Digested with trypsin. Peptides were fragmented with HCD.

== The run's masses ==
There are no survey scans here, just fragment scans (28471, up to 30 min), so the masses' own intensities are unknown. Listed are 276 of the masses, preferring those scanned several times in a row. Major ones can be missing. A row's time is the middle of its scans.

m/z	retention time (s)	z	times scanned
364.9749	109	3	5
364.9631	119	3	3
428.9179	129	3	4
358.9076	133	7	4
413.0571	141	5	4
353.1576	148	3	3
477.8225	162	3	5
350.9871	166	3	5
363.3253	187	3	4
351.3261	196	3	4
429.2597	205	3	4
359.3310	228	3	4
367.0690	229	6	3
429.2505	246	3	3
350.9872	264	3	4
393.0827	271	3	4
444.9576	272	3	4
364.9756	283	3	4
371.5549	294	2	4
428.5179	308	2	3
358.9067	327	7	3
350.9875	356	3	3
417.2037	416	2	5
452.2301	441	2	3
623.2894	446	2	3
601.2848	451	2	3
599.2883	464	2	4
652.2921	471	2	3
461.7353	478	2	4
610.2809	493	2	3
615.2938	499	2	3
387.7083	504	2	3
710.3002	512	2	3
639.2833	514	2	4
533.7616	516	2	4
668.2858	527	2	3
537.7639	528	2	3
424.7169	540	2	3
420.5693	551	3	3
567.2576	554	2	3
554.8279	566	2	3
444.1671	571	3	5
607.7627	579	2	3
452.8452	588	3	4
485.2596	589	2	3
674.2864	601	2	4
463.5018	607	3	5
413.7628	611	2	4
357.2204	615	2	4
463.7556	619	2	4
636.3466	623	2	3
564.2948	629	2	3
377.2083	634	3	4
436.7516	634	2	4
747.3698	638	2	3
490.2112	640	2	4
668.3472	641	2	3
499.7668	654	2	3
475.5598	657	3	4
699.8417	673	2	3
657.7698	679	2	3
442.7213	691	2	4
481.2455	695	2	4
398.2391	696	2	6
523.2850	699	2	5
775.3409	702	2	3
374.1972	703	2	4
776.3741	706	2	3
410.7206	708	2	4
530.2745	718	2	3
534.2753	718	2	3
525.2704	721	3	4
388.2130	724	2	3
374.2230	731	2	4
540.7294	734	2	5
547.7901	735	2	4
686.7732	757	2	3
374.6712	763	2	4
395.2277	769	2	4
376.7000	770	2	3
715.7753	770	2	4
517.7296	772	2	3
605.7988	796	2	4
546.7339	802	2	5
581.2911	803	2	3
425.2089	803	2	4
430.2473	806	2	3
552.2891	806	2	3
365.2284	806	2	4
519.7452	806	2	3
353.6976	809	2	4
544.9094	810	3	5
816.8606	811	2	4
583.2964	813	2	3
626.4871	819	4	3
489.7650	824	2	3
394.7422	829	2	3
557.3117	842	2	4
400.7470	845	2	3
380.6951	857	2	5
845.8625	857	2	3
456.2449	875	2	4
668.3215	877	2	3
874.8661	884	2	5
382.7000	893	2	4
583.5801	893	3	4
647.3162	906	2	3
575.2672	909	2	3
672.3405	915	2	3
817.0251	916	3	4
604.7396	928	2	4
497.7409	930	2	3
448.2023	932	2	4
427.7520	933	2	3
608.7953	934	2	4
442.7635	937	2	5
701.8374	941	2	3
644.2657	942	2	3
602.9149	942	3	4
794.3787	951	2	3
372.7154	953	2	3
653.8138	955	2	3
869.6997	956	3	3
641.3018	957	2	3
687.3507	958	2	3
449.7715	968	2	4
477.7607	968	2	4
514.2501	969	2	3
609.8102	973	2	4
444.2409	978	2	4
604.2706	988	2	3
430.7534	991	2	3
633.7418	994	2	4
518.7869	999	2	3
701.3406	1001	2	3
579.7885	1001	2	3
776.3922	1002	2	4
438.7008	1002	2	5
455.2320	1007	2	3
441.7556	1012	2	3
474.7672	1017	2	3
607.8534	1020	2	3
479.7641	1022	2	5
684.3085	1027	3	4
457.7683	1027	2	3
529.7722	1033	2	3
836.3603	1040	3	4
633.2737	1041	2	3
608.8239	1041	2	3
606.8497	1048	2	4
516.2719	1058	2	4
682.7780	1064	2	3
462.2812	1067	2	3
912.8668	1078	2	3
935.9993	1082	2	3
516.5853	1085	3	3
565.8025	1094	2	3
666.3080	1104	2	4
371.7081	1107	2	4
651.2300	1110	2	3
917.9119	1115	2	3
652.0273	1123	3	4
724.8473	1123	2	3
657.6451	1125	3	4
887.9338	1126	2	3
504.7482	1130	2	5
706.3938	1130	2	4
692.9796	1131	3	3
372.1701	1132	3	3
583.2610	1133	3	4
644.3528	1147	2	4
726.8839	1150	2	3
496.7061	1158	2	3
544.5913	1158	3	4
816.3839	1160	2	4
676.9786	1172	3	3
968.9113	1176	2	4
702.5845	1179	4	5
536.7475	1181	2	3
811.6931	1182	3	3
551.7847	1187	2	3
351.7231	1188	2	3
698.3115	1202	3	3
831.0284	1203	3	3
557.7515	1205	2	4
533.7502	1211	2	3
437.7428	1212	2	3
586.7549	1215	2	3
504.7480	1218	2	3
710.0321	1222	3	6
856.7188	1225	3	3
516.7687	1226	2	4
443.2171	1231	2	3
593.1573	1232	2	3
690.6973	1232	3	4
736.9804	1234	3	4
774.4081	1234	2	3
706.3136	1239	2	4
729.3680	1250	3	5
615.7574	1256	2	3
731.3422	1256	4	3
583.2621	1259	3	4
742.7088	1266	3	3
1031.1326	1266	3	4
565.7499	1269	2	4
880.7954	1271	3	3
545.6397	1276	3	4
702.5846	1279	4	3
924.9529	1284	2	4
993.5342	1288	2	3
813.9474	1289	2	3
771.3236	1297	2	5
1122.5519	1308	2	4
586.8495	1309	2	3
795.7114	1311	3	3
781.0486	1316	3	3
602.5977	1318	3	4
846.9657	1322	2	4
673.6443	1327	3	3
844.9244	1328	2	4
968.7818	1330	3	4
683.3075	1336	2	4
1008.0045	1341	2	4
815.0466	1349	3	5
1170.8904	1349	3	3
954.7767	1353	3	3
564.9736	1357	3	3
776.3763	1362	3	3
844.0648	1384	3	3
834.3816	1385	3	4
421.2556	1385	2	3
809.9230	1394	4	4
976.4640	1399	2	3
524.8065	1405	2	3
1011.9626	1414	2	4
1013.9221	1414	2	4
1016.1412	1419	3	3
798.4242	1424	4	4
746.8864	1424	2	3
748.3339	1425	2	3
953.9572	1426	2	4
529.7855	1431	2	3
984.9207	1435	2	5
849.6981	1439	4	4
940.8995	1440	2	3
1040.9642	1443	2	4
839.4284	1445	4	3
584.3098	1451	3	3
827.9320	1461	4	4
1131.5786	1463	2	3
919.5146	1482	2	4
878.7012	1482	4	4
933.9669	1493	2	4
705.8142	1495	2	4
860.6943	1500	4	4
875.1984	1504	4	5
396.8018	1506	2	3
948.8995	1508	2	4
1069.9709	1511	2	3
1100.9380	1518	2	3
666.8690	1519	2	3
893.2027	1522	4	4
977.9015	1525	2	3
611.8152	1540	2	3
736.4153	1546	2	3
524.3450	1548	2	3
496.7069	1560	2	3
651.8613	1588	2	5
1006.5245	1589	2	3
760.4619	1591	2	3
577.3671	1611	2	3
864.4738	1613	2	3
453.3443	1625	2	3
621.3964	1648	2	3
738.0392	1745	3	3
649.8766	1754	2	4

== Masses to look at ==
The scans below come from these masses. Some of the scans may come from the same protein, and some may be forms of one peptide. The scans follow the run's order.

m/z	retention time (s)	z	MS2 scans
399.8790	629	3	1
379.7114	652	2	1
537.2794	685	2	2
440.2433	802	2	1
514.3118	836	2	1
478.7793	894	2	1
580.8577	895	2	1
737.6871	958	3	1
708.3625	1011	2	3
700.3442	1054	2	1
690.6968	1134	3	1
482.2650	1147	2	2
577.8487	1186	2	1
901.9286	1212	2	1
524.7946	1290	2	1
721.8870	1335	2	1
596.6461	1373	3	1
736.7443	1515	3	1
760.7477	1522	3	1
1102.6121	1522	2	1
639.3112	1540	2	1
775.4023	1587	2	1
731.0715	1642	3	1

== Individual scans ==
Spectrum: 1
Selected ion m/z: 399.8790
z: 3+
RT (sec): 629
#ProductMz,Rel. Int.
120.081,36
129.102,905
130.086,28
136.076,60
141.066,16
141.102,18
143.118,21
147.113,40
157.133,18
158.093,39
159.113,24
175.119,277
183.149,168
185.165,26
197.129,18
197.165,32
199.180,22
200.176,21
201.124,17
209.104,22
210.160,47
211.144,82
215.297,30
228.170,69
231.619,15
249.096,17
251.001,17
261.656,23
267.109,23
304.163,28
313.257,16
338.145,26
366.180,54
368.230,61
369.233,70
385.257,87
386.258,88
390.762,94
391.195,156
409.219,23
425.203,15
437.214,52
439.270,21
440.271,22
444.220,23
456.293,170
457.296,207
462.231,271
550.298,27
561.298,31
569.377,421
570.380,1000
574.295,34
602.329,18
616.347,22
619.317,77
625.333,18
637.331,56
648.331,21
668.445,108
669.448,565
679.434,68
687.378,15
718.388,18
Best candidate: VEHALSVASER
Assignment confidence: very strong
Peaks accounted for:
m/z 158.093: y1-NH3
m/z 175.119: y1
m/z 201.124: a2
m/z 231.619: y4²⁺
m/z 304.163: y2
m/z 366.180: b3
m/z 391.195: y3
m/z 409.219: a4
m/z 437.214: b4
m/z 444.220: y4-H2O
m/z 462.231: y4
m/z 550.298: b5
m/z 561.298: y5
m/z 619.317: b6-H2O
m/z 637.331: b6
m/z 648.331: y6
m/z 718.388: b7-H2O
Likely interfering peptide: KVIAPLR, charge 2, m/z 398.77; its peaks: b2 228.170, y3 385.257, y4 456.293, y5 569.377, y6 668.445

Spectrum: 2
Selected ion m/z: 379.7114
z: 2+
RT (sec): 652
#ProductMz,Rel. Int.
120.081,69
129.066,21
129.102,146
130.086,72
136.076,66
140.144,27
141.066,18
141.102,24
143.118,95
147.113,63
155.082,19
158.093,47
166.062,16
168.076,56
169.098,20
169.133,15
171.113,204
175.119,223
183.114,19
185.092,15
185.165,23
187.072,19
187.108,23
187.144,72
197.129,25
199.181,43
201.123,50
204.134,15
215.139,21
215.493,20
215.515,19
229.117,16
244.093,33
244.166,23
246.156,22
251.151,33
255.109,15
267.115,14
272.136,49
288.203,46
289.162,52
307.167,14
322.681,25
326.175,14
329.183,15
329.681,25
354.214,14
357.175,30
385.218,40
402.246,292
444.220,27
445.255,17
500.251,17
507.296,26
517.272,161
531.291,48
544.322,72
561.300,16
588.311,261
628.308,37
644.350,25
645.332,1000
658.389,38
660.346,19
Best candidate: LGADLNR
Assignment confidence: very strong
Peaks accounted for:
m/z 129.066: int. GA
m/z 143.118: a2
m/z 158.093: y1-NH3
m/z 171.113: b2
m/z 175.119: y1
m/z 187.072: int. AD
m/z 201.123: int. DL-CO
m/z 229.117: int. DL
m/z 244.093: int. GAD
m/z 272.136: y2-NH3
m/z 289.162: y2
m/z 329.183: a4
m/z 357.175: b4
m/z 385.218: y3-NH3
m/z 402.246: y3
m/z 500.251: y4-NH3
m/z 517.272: y4
m/z 588.311: y5
m/z 628.308: y6-NH3
m/z 645.332: y6

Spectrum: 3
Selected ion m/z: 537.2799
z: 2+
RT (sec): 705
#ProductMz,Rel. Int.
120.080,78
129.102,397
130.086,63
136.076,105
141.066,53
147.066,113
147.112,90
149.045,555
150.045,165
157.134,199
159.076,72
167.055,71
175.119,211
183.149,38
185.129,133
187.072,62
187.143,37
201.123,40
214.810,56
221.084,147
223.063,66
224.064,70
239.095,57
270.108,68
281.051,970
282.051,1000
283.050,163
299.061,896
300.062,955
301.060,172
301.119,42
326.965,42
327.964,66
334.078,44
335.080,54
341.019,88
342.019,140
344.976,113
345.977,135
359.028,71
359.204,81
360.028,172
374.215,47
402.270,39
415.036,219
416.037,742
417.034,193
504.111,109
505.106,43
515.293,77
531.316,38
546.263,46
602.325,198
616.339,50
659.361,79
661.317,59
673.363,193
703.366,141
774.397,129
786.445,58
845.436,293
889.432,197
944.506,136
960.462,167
Best candidate: IADAGDEAALK
Assignment confidence: strong
Peaks accounted for:
m/z 129.102: y1-H2O
m/z 130.086: y1-NH3
m/z 147.112: y1
m/z 157.134: a2
m/z 185.129: b2
m/z 402.270: y4
m/z 531.316: y5
m/z 703.366: y7
m/z 774.397: y8
m/z 889.432: y9
m/z 960.462: y10

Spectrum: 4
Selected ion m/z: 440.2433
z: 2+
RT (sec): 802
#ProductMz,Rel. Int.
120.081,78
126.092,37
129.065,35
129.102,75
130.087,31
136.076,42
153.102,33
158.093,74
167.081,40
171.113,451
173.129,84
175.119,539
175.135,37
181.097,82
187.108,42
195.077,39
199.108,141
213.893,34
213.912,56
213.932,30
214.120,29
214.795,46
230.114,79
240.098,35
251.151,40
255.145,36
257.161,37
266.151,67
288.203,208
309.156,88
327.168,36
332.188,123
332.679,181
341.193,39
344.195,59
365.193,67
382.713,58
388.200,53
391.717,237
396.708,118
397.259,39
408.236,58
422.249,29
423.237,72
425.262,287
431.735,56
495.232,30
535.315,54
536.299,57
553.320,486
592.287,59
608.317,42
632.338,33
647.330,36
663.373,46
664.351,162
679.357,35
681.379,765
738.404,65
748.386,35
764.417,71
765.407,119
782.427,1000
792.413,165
Best candidate: PTQQHIR
Assignment confidence: very strong
Peaks accounted for:
m/z 158.093: y1-NH3
m/z 171.113: a2
m/z 175.119: y1
m/z 181.097: b2-H2O
m/z 199.108: b2
m/z 230.114: int. TQ
m/z 251.151: int. HI
m/z 288.203: y2
m/z 309.156: b3-H2O
m/z 327.168: b3
m/z 332.679: y5-NH3²⁺
m/z 341.193: y5²⁺
m/z 382.713: y6-H2O²⁺
m/z 391.717: y6²⁺
m/z 408.236: y3-NH3
m/z 425.262: y3
m/z 431.735: parent-NH3²⁺
m/z 495.232: int. TQQH
m/z 536.299: y4-NH3
m/z 553.320: y4
m/z 592.287: b5
m/z 664.351: y5-NH3
m/z 681.379: y5
m/z 764.417: y6-H2O
m/z 765.407: y6-NH3
m/z 782.427: y6

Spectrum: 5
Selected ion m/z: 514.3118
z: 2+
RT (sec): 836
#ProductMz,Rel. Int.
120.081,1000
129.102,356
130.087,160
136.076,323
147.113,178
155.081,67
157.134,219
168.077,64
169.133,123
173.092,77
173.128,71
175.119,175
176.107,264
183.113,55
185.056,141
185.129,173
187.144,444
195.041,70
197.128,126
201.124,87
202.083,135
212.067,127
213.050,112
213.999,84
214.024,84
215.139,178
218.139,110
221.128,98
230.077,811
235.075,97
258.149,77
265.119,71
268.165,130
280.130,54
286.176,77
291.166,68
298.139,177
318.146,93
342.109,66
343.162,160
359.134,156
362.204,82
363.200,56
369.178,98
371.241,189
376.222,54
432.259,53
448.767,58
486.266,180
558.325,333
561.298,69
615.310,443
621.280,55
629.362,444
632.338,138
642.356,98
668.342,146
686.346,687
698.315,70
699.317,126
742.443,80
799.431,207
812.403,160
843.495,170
Best candidate: LATIAPVAGSK
Assignment confidence: very strong
Peaks accounted for:
m/z 129.102: y1-H2O
m/z 130.087: y1-NH3
m/z 147.113: y1
m/z 157.134: a2
m/z 185.129: b2
m/z 268.165: b3-H2O
m/z 286.176: b3
m/z 291.166: y3
m/z 362.204: y4
m/z 448.767: y10-H2O²⁺
m/z 558.325: y6
m/z 629.362: y7
m/z 742.443: y8
m/z 843.495: y9

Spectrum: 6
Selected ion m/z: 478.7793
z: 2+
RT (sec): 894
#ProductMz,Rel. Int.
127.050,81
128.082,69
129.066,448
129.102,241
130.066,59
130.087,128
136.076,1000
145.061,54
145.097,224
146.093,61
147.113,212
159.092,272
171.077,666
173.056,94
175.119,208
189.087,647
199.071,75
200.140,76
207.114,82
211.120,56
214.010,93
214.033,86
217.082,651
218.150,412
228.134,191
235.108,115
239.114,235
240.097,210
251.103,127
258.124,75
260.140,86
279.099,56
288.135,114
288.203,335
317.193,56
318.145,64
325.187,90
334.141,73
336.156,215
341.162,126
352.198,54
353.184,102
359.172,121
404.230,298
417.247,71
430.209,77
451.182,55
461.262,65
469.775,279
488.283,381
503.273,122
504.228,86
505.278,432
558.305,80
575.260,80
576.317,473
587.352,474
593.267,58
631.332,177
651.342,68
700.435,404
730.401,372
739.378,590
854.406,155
Best candidate: QQIVAELR
Assignment confidence: very strong
Peaks accounted for:
m/z 175.119: y1
m/z 239.114: b2-H2O
m/z 240.097: b2-NH3
m/z 288.203: y2
m/z 352.198: b3-H2O
m/z 353.184: b3-NH3
m/z 417.247: y3
m/z 469.775: parent-H2O²⁺
m/z 488.283: y4
m/z 587.352: y5
m/z 651.342: b6-H2O
m/z 700.435: y6
Likely interfering peptide: VQVQWAAR, charge 2, m/z 479.27; its peaks: b2 228.134, y3 317.193, y4 503.273, y5 631.332, y6 730.401

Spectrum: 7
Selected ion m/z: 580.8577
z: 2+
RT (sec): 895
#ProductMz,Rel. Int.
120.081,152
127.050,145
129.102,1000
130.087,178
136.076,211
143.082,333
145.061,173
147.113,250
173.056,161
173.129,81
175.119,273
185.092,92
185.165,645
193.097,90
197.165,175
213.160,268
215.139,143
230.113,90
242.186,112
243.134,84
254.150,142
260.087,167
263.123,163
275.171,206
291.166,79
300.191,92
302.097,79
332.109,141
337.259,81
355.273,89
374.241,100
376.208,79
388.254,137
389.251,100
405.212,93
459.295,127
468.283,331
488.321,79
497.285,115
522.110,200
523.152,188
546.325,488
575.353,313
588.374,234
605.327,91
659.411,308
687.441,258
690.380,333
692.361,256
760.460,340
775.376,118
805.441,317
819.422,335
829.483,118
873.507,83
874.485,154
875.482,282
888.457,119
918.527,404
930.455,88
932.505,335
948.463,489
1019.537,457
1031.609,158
Best candidate: KLILSSLNSGK picked at isotope +1
Assignment confidence: very strong
Peaks accounted for:
m/z 129.102: y1-H2O
m/z 130.087: y1-NH3
m/z 147.113: y1
m/z 242.186: b2
m/z 291.166: y3
m/z 337.259: b3-H2O
m/z 355.273: b3
m/z 405.212: y4
m/z 605.327: y6
m/z 692.361: y7
m/z 805.441: y8
m/z 918.527: y9
m/z 1031.609: y10

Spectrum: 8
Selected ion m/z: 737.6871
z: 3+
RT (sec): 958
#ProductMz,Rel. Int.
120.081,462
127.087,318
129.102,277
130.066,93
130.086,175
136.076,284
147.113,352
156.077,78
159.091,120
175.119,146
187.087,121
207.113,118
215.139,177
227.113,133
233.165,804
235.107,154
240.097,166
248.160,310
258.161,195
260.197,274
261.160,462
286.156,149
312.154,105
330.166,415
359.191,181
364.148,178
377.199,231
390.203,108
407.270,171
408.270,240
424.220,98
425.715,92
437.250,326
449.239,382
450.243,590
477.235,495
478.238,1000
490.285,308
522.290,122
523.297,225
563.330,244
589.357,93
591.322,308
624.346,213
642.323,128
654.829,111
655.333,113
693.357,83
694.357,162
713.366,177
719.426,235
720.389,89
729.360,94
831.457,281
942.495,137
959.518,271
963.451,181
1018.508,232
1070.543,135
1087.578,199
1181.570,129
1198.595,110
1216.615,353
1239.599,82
Best candidate: VWTNTYHQYPAHAAFGGYK
Assignment confidence: strong
Peaks accounted for:
m/z 120.081: F immonium
m/z 129.102: y1-H2O
m/z 130.086: y1-NH3
m/z 136.076: Y immonium
m/z 147.113: y1
m/z 159.091: W immonium
m/z 258.161: a2
m/z 286.156: b2
m/z 424.220: y4
m/z 425.715: y8²⁺
m/z 642.323: y6
m/z 713.366: y7
m/z 963.451: y17²⁺
m/z 1018.508: y10
m/z 1181.570: y11

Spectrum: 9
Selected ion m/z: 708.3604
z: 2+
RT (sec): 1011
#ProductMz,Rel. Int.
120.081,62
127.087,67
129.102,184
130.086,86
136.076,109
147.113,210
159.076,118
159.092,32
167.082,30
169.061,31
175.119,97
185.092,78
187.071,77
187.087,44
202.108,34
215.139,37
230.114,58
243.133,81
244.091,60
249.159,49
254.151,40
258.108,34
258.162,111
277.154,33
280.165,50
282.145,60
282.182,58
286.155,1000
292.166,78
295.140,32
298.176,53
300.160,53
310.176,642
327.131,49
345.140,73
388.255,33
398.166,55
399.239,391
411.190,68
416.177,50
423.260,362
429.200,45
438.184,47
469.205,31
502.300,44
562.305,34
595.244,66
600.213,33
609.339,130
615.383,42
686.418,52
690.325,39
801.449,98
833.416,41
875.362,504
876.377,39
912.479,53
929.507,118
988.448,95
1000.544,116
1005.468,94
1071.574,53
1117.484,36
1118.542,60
Best candidate: TGADAAQDALNAGLK
Assignment confidence: very strong
Peaks accounted for:
m/z 129.102: y1-H2O
m/z 130.086: y1-NH3
m/z 147.113: y1
m/z 159.076: b2
m/z 230.114: b3
m/z 327.131: b4-H2O
m/z 345.140: b4
m/z 388.255: y4
m/z 398.166: b5-H2O
m/z 416.177: b5
m/z 469.205: b6-H2O
m/z 502.300: y5
m/z 615.383: y6
m/z 686.418: y7
m/z 801.449: y8
m/z 912.479: y9-NH3
m/z 929.507: y9
m/z 1000.544: y10
m/z 1071.574: y11
Likely interfering peptide: EGLELPEDEEEK, charge 2, m/z 708.82; its peaks: b2 187.071, b4 429.200, y7 875.362, y8 988.448, y9 1117.484

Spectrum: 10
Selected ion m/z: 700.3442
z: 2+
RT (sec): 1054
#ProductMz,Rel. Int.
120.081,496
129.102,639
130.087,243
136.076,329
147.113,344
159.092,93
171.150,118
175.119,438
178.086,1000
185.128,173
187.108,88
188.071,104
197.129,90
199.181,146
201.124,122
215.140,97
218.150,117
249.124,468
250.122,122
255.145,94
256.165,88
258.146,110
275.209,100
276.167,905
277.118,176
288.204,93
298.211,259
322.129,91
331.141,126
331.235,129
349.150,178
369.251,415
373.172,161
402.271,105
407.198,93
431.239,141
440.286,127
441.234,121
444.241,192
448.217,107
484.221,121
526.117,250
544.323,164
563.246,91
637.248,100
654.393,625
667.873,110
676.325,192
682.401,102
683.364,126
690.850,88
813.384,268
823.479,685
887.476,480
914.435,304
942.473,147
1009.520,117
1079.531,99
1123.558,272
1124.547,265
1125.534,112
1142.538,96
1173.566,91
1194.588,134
Best candidate: SGIDLTHLDGDTR
Assignment confidence: very strong
Peaks accounted for:
m/z 175.119: y1
m/z 258.146: b3
m/z 276.167: y2
m/z 373.172: b4
m/z 407.198: y7²⁺
m/z 448.217: y4
m/z 563.246: y5
m/z 676.325: y6
m/z 813.384: y7
m/z 914.435: y8
m/z 1009.520: y9-H2O
m/z 1124.547: y10-H2O
m/z 1125.534: y10-NH3
m/z 1142.538: y10

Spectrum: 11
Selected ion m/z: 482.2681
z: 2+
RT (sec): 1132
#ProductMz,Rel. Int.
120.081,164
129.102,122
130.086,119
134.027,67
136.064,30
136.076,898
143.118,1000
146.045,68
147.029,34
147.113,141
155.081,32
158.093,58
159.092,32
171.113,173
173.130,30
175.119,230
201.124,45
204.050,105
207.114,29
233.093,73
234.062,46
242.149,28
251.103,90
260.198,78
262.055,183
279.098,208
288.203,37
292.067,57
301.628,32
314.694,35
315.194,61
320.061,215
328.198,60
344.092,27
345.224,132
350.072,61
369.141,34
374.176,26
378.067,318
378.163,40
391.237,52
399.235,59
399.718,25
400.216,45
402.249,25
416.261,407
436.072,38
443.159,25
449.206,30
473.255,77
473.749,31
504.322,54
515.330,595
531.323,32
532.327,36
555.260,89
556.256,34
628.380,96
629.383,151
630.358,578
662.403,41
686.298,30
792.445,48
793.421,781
Best candidate: GLYDVAGLR
Assignment confidence: weak
Other candidates: GIYDVAGLR [weak]
The I/L forms fit the peaks equally well.
Peaks accounted for (top candidate):
m/z 136.076: Y immonium
m/z 143.118: a2
m/z 158.093: y1-NH3
m/z 171.113: b2
m/z 175.119: y1
m/z 242.149: int. AGL
m/z 251.103: int. YD-CO
m/z 279.098: int. YD
m/z 288.203: y2
m/z 328.198: y3-NH3
m/z 345.224: y3
m/z 399.235: y4-NH3
m/z 416.261: y4
m/z 449.206: b4
m/z 473.749: parent-NH3²⁺
m/z 515.330: y5
m/z 630.358: y6
m/z 793.421: y7

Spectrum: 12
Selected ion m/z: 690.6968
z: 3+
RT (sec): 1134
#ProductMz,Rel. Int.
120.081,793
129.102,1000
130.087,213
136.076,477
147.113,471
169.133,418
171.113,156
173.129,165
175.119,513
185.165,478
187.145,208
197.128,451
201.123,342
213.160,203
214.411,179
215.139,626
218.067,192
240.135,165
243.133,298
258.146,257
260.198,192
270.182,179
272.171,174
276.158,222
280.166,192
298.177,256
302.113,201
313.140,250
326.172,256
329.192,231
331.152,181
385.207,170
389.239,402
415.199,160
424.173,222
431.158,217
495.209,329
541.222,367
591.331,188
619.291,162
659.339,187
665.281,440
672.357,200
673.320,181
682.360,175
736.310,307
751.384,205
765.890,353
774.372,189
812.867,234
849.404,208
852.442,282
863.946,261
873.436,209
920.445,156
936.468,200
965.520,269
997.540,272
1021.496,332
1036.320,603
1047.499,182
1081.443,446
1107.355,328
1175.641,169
Best candidate: EITPVTLADGTVVSKDDGPR
Assignment confidence: strong
Peaks accounted for:
m/z 175.119: y1
m/z 215.139: a2
m/z 243.133: b2
m/z 272.171: y2
m/z 326.172: b3-H2O
m/z 329.192: y3
m/z 765.890: y15²⁺
m/z 774.372: y7
m/z 863.946: y17²⁺
m/z 873.436: y8

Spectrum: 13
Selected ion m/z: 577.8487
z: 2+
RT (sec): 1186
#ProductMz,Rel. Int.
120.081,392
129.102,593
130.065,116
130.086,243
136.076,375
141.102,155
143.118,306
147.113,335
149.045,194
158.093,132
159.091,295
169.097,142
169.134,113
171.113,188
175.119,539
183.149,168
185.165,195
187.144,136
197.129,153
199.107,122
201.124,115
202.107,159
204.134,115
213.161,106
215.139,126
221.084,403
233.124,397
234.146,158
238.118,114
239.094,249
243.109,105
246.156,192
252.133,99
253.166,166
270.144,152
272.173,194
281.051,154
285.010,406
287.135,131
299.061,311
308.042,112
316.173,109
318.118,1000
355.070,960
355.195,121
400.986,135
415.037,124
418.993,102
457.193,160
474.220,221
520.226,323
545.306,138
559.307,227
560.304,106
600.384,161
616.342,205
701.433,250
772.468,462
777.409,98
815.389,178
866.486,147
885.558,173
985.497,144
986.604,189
Best candidate: APTIATGLALAR
Assignment confidence: very strong
Peaks accounted for:
m/z 141.102: a2
m/z 158.093: y1-NH3
m/z 169.097: b2
m/z 175.119: y1
m/z 246.156: y2
m/z 252.133: b3-H2O
m/z 270.144: b3
m/z 600.384: y6
m/z 701.433: y7
m/z 772.468: y8
m/z 885.558: y9
m/z 986.604: y10

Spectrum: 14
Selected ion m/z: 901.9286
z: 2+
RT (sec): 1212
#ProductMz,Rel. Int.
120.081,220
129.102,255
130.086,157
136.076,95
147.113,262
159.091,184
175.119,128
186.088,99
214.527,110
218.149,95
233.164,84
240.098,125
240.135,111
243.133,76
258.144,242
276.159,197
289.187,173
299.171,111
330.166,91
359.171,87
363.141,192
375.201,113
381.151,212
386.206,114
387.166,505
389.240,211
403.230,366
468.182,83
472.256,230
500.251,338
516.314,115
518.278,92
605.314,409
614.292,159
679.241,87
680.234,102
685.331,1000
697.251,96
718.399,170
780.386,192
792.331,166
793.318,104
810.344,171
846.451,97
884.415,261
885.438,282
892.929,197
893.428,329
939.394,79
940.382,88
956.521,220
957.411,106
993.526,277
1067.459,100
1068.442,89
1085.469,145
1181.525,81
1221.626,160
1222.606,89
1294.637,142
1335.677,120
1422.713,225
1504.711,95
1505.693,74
Best candidate: ENHSDNIFQISEIEK
Assignment confidence: very strong
Peaks accounted for:
m/z 120.081: F immonium
m/z 129.102: y1-H2O
m/z 130.086: y1-NH3
m/z 147.113: y1
m/z 243.133: int. EI
m/z 258.144: y2-H2O
m/z 276.159: y2
m/z 330.166: int. ISE
m/z 363.141: b3-H2O
m/z 375.201: int. NIF
m/z 381.151: b3
m/z 389.240: y3
m/z 468.182: b4
m/z 518.278: y4
m/z 605.314: y5
m/z 679.241: b6-H2O
m/z 680.234: b6-NH3
m/z 697.251: b6
m/z 718.399: y6
m/z 780.386: y13²⁺
m/z 792.331: b7-H2O
m/z 793.318: b7-NH3
m/z 810.344: b7
m/z 846.451: y7
m/z 892.929: parent-H2O²⁺
m/z 893.428: parent-NH3²⁺
m/z 939.394: b8-H2O
m/z 940.382: b8-NH3
m/z 957.411: b8
m/z 993.526: y8
m/z 1067.459: b9-H2O
m/z 1068.442: b9-NH3
m/z 1085.469: b9
m/z 1181.525: b10-NH3
m/z 1335.677: y11
m/z 1422.713: y12

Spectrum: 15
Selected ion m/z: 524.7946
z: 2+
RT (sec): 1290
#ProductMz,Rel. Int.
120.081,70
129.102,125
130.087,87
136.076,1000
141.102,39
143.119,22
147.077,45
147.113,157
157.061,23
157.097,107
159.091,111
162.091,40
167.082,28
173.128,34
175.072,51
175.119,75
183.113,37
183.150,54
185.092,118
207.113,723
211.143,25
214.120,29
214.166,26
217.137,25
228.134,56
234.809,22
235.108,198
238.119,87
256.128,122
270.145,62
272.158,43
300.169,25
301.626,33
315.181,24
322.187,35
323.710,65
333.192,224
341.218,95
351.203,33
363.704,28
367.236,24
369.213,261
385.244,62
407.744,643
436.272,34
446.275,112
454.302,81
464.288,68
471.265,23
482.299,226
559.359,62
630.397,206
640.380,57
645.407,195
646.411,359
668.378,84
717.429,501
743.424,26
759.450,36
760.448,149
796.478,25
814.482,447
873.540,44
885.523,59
Best candidate: YAPSALLWK
Assignment confidence: very strong
Peaks accounted for:
m/z 129.102: y1-H2O
m/z 130.087: y1-NH3
m/z 136.076: Y immonium
m/z 147.113: y1
m/z 157.097: int. PS-CO
m/z 159.091: W immonium
m/z 167.082: int. PS-H2O
m/z 185.092: int. PS
m/z 207.113: a2
m/z 235.108: b2
m/z 238.119: int. APS-H2O
m/z 256.128: int. APS
m/z 272.158: int. SAL
m/z 300.169: int. LW
m/z 315.181: y2-H2O
m/z 333.192: y2
m/z 369.213: int. PSAL
m/z 385.244: int. SALL
m/z 407.744: y7²⁺
m/z 446.275: y3
m/z 482.299: int. PSALL
m/z 559.359: y4
m/z 630.397: y5
m/z 668.378: int. PSALLW
m/z 717.429: y6
m/z 796.478: y7-H2O
m/z 814.482: y7
m/z 885.523: y8

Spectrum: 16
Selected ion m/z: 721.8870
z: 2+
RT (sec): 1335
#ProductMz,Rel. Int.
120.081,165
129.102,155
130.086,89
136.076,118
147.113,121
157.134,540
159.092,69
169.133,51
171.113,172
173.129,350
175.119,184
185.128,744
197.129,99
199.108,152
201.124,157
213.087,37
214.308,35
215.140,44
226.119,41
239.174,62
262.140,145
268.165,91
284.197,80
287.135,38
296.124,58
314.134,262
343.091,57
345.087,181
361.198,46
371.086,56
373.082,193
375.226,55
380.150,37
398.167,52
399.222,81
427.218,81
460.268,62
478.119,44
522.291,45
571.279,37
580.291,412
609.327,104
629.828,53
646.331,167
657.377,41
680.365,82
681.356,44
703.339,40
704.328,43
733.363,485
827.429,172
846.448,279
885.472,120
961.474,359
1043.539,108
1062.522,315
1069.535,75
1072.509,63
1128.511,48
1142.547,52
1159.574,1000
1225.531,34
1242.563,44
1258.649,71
Best candidate: AIVPTDISGEVWR
Assignment confidence: very strong
Peaks accounted for:
m/z 157.134: a2
m/z 159.092: W immonium
m/z 169.133: int. VP-CO
m/z 171.113: int. PT-CO
m/z 173.129: int. IS-CO
m/z 175.119: y1
m/z 185.128: b2
m/z 197.129: int. VP
m/z 199.108: int. PT
m/z 201.124: int. IS
m/z 284.197: b3
m/z 296.124: int. PTD-H2O
m/z 314.134: int. PTD
m/z 361.198: y2
m/z 427.218: int. PTDI
m/z 460.268: y3
m/z 580.291: y10²⁺
m/z 629.828: y11²⁺
m/z 646.331: y5
m/z 733.363: y6
m/z 846.448: y7
m/z 961.474: y8
m/z 1062.522: y9
m/z 1142.547: y10-NH3
m/z 1159.574: y10
m/z 1258.649: y11

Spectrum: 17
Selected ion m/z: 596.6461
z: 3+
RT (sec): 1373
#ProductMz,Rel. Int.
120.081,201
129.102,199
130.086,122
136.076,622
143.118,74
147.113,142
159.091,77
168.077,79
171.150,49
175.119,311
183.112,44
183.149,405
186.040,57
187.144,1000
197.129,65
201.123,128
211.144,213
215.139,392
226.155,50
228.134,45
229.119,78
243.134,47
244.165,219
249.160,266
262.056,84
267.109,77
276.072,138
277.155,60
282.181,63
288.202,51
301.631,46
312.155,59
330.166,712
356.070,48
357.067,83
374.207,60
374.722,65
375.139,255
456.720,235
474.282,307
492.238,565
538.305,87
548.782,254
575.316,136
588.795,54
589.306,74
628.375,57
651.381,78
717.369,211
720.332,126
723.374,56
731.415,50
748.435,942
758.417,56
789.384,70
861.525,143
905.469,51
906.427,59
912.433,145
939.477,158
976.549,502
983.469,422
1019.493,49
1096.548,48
Best candidate: LYGGTYNLFHYTLPK picked at isotope +1
Assignment confidence: moderate
Peaks accounted for:
m/z 120.081: F immonium
m/z 129.102: y1-H2O
m/z 130.086: y1-NH3
m/z 136.076: Y immonium
m/z 147.113: y1
m/z 226.155: y2-H2O
m/z 244.165: y2
m/z 249.160: a2
m/z 277.155: b2
m/z 492.238: b5
m/z 758.417: y6

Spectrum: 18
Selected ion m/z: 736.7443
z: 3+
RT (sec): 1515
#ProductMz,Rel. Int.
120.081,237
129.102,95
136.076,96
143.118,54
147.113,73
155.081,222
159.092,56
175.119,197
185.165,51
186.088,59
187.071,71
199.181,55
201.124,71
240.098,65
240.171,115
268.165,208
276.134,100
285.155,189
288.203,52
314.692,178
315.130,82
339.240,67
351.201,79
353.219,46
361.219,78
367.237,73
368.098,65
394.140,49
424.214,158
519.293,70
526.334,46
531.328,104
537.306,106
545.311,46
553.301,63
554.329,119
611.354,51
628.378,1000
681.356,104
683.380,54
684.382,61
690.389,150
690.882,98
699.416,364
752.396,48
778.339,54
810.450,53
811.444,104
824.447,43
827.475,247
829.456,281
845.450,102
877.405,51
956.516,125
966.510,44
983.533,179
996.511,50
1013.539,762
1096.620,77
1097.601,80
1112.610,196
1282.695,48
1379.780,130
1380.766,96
Best candidate: QGVVGLFQPGLVGEQAPGLSVR
Assignment confidence: very strong
Peaks accounted for:
m/z 120.081: F immonium
m/z 155.081: int. PG
m/z 175.119: y1
m/z 186.088: b2
m/z 187.071: int. GE
m/z 201.124: int. LS
m/z 268.165: int. PGL
m/z 276.134: int. FQ
m/z 285.155: b3
m/z 314.692: y6²⁺
m/z 315.130: int. GEQ
m/z 361.219: y3
m/z 367.237: int. PGLV
m/z 424.214: b5-NH3
m/z 526.334: a6
m/z 531.328: y5
m/z 537.306: b6-NH3
m/z 553.301: int. PGLVGE
m/z 554.329: b6
m/z 611.354: y6-NH3
m/z 628.378: y6
m/z 683.380: b7-H2O
m/z 690.389: y14²⁺
m/z 699.416: y7
m/z 810.450: y8-NH3
m/z 811.444: b8-H2O
m/z 827.475: y8
m/z 829.456: b8
m/z 956.516: y9
m/z 966.510: b10-NH3
m/z 983.533: b10
m/z 996.511: y10-NH3
m/z 1013.539: y10
m/z 1096.620: b11
m/z 1112.610: y11
m/z 1379.780: y14

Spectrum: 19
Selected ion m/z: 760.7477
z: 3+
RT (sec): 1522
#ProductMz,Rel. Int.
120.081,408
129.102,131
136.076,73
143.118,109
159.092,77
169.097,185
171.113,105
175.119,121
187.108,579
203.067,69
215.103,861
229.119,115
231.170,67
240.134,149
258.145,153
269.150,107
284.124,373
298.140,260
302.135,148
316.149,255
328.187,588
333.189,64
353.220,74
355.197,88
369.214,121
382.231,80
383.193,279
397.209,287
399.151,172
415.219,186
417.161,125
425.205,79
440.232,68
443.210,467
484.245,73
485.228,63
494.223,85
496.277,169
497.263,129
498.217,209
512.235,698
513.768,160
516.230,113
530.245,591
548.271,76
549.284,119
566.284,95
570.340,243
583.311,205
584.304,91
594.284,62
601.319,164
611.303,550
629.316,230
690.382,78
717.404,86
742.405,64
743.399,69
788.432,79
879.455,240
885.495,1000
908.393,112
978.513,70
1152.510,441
Best candidate: IPGGTPSTPAFAANLPAFPANLR
Assignment confidence: strong
Peaks accounted for:
m/z 120.081: F immonium
m/z 175.119: y1
m/z 570.340: y5
m/z 717.404: y6
m/z 788.432: y7
m/z 879.455: b10
m/z 885.495: y8
m/z 978.513: y19²⁺

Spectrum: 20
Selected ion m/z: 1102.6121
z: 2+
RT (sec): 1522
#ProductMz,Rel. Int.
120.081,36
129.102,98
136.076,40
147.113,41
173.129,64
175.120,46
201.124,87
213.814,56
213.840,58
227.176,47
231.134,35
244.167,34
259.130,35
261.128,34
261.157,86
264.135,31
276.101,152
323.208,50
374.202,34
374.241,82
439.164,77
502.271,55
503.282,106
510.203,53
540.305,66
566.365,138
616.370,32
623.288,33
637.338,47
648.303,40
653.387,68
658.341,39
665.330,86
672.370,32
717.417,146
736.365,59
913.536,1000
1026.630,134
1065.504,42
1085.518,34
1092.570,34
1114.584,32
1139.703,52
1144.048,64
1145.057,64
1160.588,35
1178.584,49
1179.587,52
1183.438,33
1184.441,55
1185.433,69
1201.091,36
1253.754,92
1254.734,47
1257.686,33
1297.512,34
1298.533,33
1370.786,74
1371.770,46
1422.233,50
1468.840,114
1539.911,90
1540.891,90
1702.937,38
Best candidate: LIM(ox)QYASQNLIPVTLELGGK
Assignment confidence: strong
Peaks accounted for:
m/z 129.102: y1-H2O
m/z 136.076: Y immonium
m/z 147.113: y1
m/z 173.129: int. VT-CO
m/z 201.124: int. VT
m/z 227.176: b2
m/z 261.128: int. IM(ox)
m/z 261.157: y3
m/z 276.101: int. M(ox)Q
m/z 374.241: y4
m/z 439.164: int. M(ox)QY
m/z 502.271: b4
m/z 503.282: y5
m/z 510.203: int. M(ox)QYA
m/z 540.305: int. PVTLE
m/z 616.370: y6
m/z 637.338: a5
m/z 648.303: b5-NH3
m/z 653.387: int. PVTLEL
m/z 665.330: b5
m/z 672.370: b6-CH4SO
m/z 717.417: y7
m/z 736.365: b6
m/z 913.536: y9
m/z 1026.630: y10
m/z 1065.504: b9
m/z 1114.584: b10-CH4SO
m/z 1139.703: y11
m/z 1160.588: b10-H2O
m/z 1178.584: b10
m/z 1179.587: b10 isotope
m/z 1253.754: y12
m/z 1468.840: y14
m/z 1702.937: y16

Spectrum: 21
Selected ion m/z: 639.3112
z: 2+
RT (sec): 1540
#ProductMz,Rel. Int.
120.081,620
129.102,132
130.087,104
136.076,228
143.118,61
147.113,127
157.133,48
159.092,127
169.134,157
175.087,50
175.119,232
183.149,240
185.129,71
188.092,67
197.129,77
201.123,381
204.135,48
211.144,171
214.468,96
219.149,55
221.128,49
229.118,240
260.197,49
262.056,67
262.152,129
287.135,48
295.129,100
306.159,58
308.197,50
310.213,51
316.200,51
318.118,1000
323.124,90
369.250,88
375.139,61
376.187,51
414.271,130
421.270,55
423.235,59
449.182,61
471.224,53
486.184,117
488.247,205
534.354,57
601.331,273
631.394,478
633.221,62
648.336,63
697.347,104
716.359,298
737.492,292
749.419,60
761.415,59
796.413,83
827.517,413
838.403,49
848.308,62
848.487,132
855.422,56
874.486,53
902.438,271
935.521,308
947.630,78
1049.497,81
Best candidate: DLFWDLPESR
Assignment confidence: very strong
Peaks accounted for:
m/z 120.081: F immonium
m/z 159.092: W immonium
m/z 175.119: y1
m/z 201.123: a2
m/z 229.118: b2
m/z 262.152: y2
m/z 376.187: b3
m/z 449.182: int. FWD
m/z 471.224: y4-NH3
m/z 488.247: y4
m/z 601.331: y5
m/z 716.359: y6
m/z 902.438: y7
m/z 1049.497: y8

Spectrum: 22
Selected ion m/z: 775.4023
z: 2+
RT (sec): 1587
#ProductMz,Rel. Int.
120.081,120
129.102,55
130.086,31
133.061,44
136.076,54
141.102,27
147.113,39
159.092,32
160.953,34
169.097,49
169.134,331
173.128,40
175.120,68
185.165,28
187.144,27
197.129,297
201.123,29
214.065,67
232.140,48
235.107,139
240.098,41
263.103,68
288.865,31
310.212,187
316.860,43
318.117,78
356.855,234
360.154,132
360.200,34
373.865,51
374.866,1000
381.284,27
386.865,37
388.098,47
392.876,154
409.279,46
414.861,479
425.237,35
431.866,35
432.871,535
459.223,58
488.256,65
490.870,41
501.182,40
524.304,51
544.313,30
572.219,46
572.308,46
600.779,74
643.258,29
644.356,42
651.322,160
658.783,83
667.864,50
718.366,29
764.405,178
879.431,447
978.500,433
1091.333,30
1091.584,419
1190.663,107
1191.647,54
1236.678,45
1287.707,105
Best candidate: DFPVLVDLYQQGR
Assignment confidence: very strong
Peaks accounted for:
m/z 120.081: F immonium
m/z 136.076: Y immonium
m/z 175.120: y1
m/z 232.140: y2
m/z 235.107: a2
m/z 263.103: b2
m/z 310.212: int. PVL
m/z 360.154: b3
m/z 360.200: y3
m/z 409.279: int. PVLV
m/z 459.223: b4
m/z 488.256: y4
m/z 524.304: int. PVLVD
m/z 544.313: a5
m/z 572.308: b5
m/z 644.356: y11²⁺
m/z 651.322: y5
m/z 764.405: y6
m/z 879.431: y7
m/z 978.500: y8
m/z 1091.584: y9
m/z 1190.663: y10
m/z 1287.707: y11

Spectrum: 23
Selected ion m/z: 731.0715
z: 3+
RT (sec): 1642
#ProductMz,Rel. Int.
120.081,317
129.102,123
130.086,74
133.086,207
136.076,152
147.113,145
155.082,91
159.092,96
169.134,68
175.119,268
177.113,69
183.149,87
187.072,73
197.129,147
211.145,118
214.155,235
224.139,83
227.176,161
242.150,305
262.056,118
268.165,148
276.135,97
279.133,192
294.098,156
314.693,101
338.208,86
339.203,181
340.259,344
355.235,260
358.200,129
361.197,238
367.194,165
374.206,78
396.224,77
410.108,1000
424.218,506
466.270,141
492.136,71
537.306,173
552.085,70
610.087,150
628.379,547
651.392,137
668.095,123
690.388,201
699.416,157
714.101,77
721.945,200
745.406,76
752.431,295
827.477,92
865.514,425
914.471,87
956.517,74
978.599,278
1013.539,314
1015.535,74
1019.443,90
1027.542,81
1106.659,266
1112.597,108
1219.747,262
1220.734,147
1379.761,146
Against scan 18, this peptide measures about 17.02 Da lighter. Recurring here: that scan's y6²⁺, y7, y8, y9, y10, y11, y14 and y14²⁺. Moved by the same mass: that scan's b6 to 537.306.
Best candidate: (pyro)-QGVVGLFQPGLVGEQAPGLSVR
Assignment confidence: very strong
Peaks accounted for:
m/z 120.081: F immonium
m/z 175.119: y1
m/z 268.165: int. PGL
m/z 314.693: y6²⁺
m/z 339.203: a4
m/z 367.194: b4
m/z 396.224: a5
m/z 424.218: b5
m/z 537.306: b6
m/z 628.379: y6
m/z 690.388: y14²⁺
m/z 699.416: y7
m/z 745.406: y15-H2O²⁺
m/z 827.477: y8
m/z 956.517: y9
m/z 1013.539: y10
m/z 1112.597: y11
m/z 1379.761: y14

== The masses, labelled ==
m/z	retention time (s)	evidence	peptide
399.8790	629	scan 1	VEHALSVASER
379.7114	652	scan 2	LGADLNR
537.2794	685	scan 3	IADAGDEAALK
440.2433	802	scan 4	PTQQHIR
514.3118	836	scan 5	LATIAPVAGSK
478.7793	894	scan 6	QQIVAELR
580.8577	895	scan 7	KLILSSLNSGK picked at isotope +1
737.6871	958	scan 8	VWTNTYHQYPAHAAFGGYK
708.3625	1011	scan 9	TGADAAQDALNAGLK
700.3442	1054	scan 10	SGIDLTHLDGDTR
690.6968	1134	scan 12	EITPVTLADGTVVSKDDGPR
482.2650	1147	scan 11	GLYDVAGLR (I or L uncertain)
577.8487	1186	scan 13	APTIATGLALAR
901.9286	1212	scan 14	ENHSDNIFQISEIEK
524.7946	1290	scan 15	YAPSALLWK
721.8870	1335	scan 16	AIVPTDISGEVWR
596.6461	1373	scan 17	LYGGTYNLFHYTLPK picked at isotope +1 (uncertain)
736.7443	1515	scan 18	QGVVGLFQPGLVGEQAPGLSVR
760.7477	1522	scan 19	IPGGTPSTPAFAANLPAFPANLR
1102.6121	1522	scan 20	LIM(ox)QYASQNLIPVTLELGGK
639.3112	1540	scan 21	DLFWDLPESR
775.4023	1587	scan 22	DFPVLVDLYQQGR
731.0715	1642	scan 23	(pyro)-QGVVGLFQPGLVGEQAPGLSVR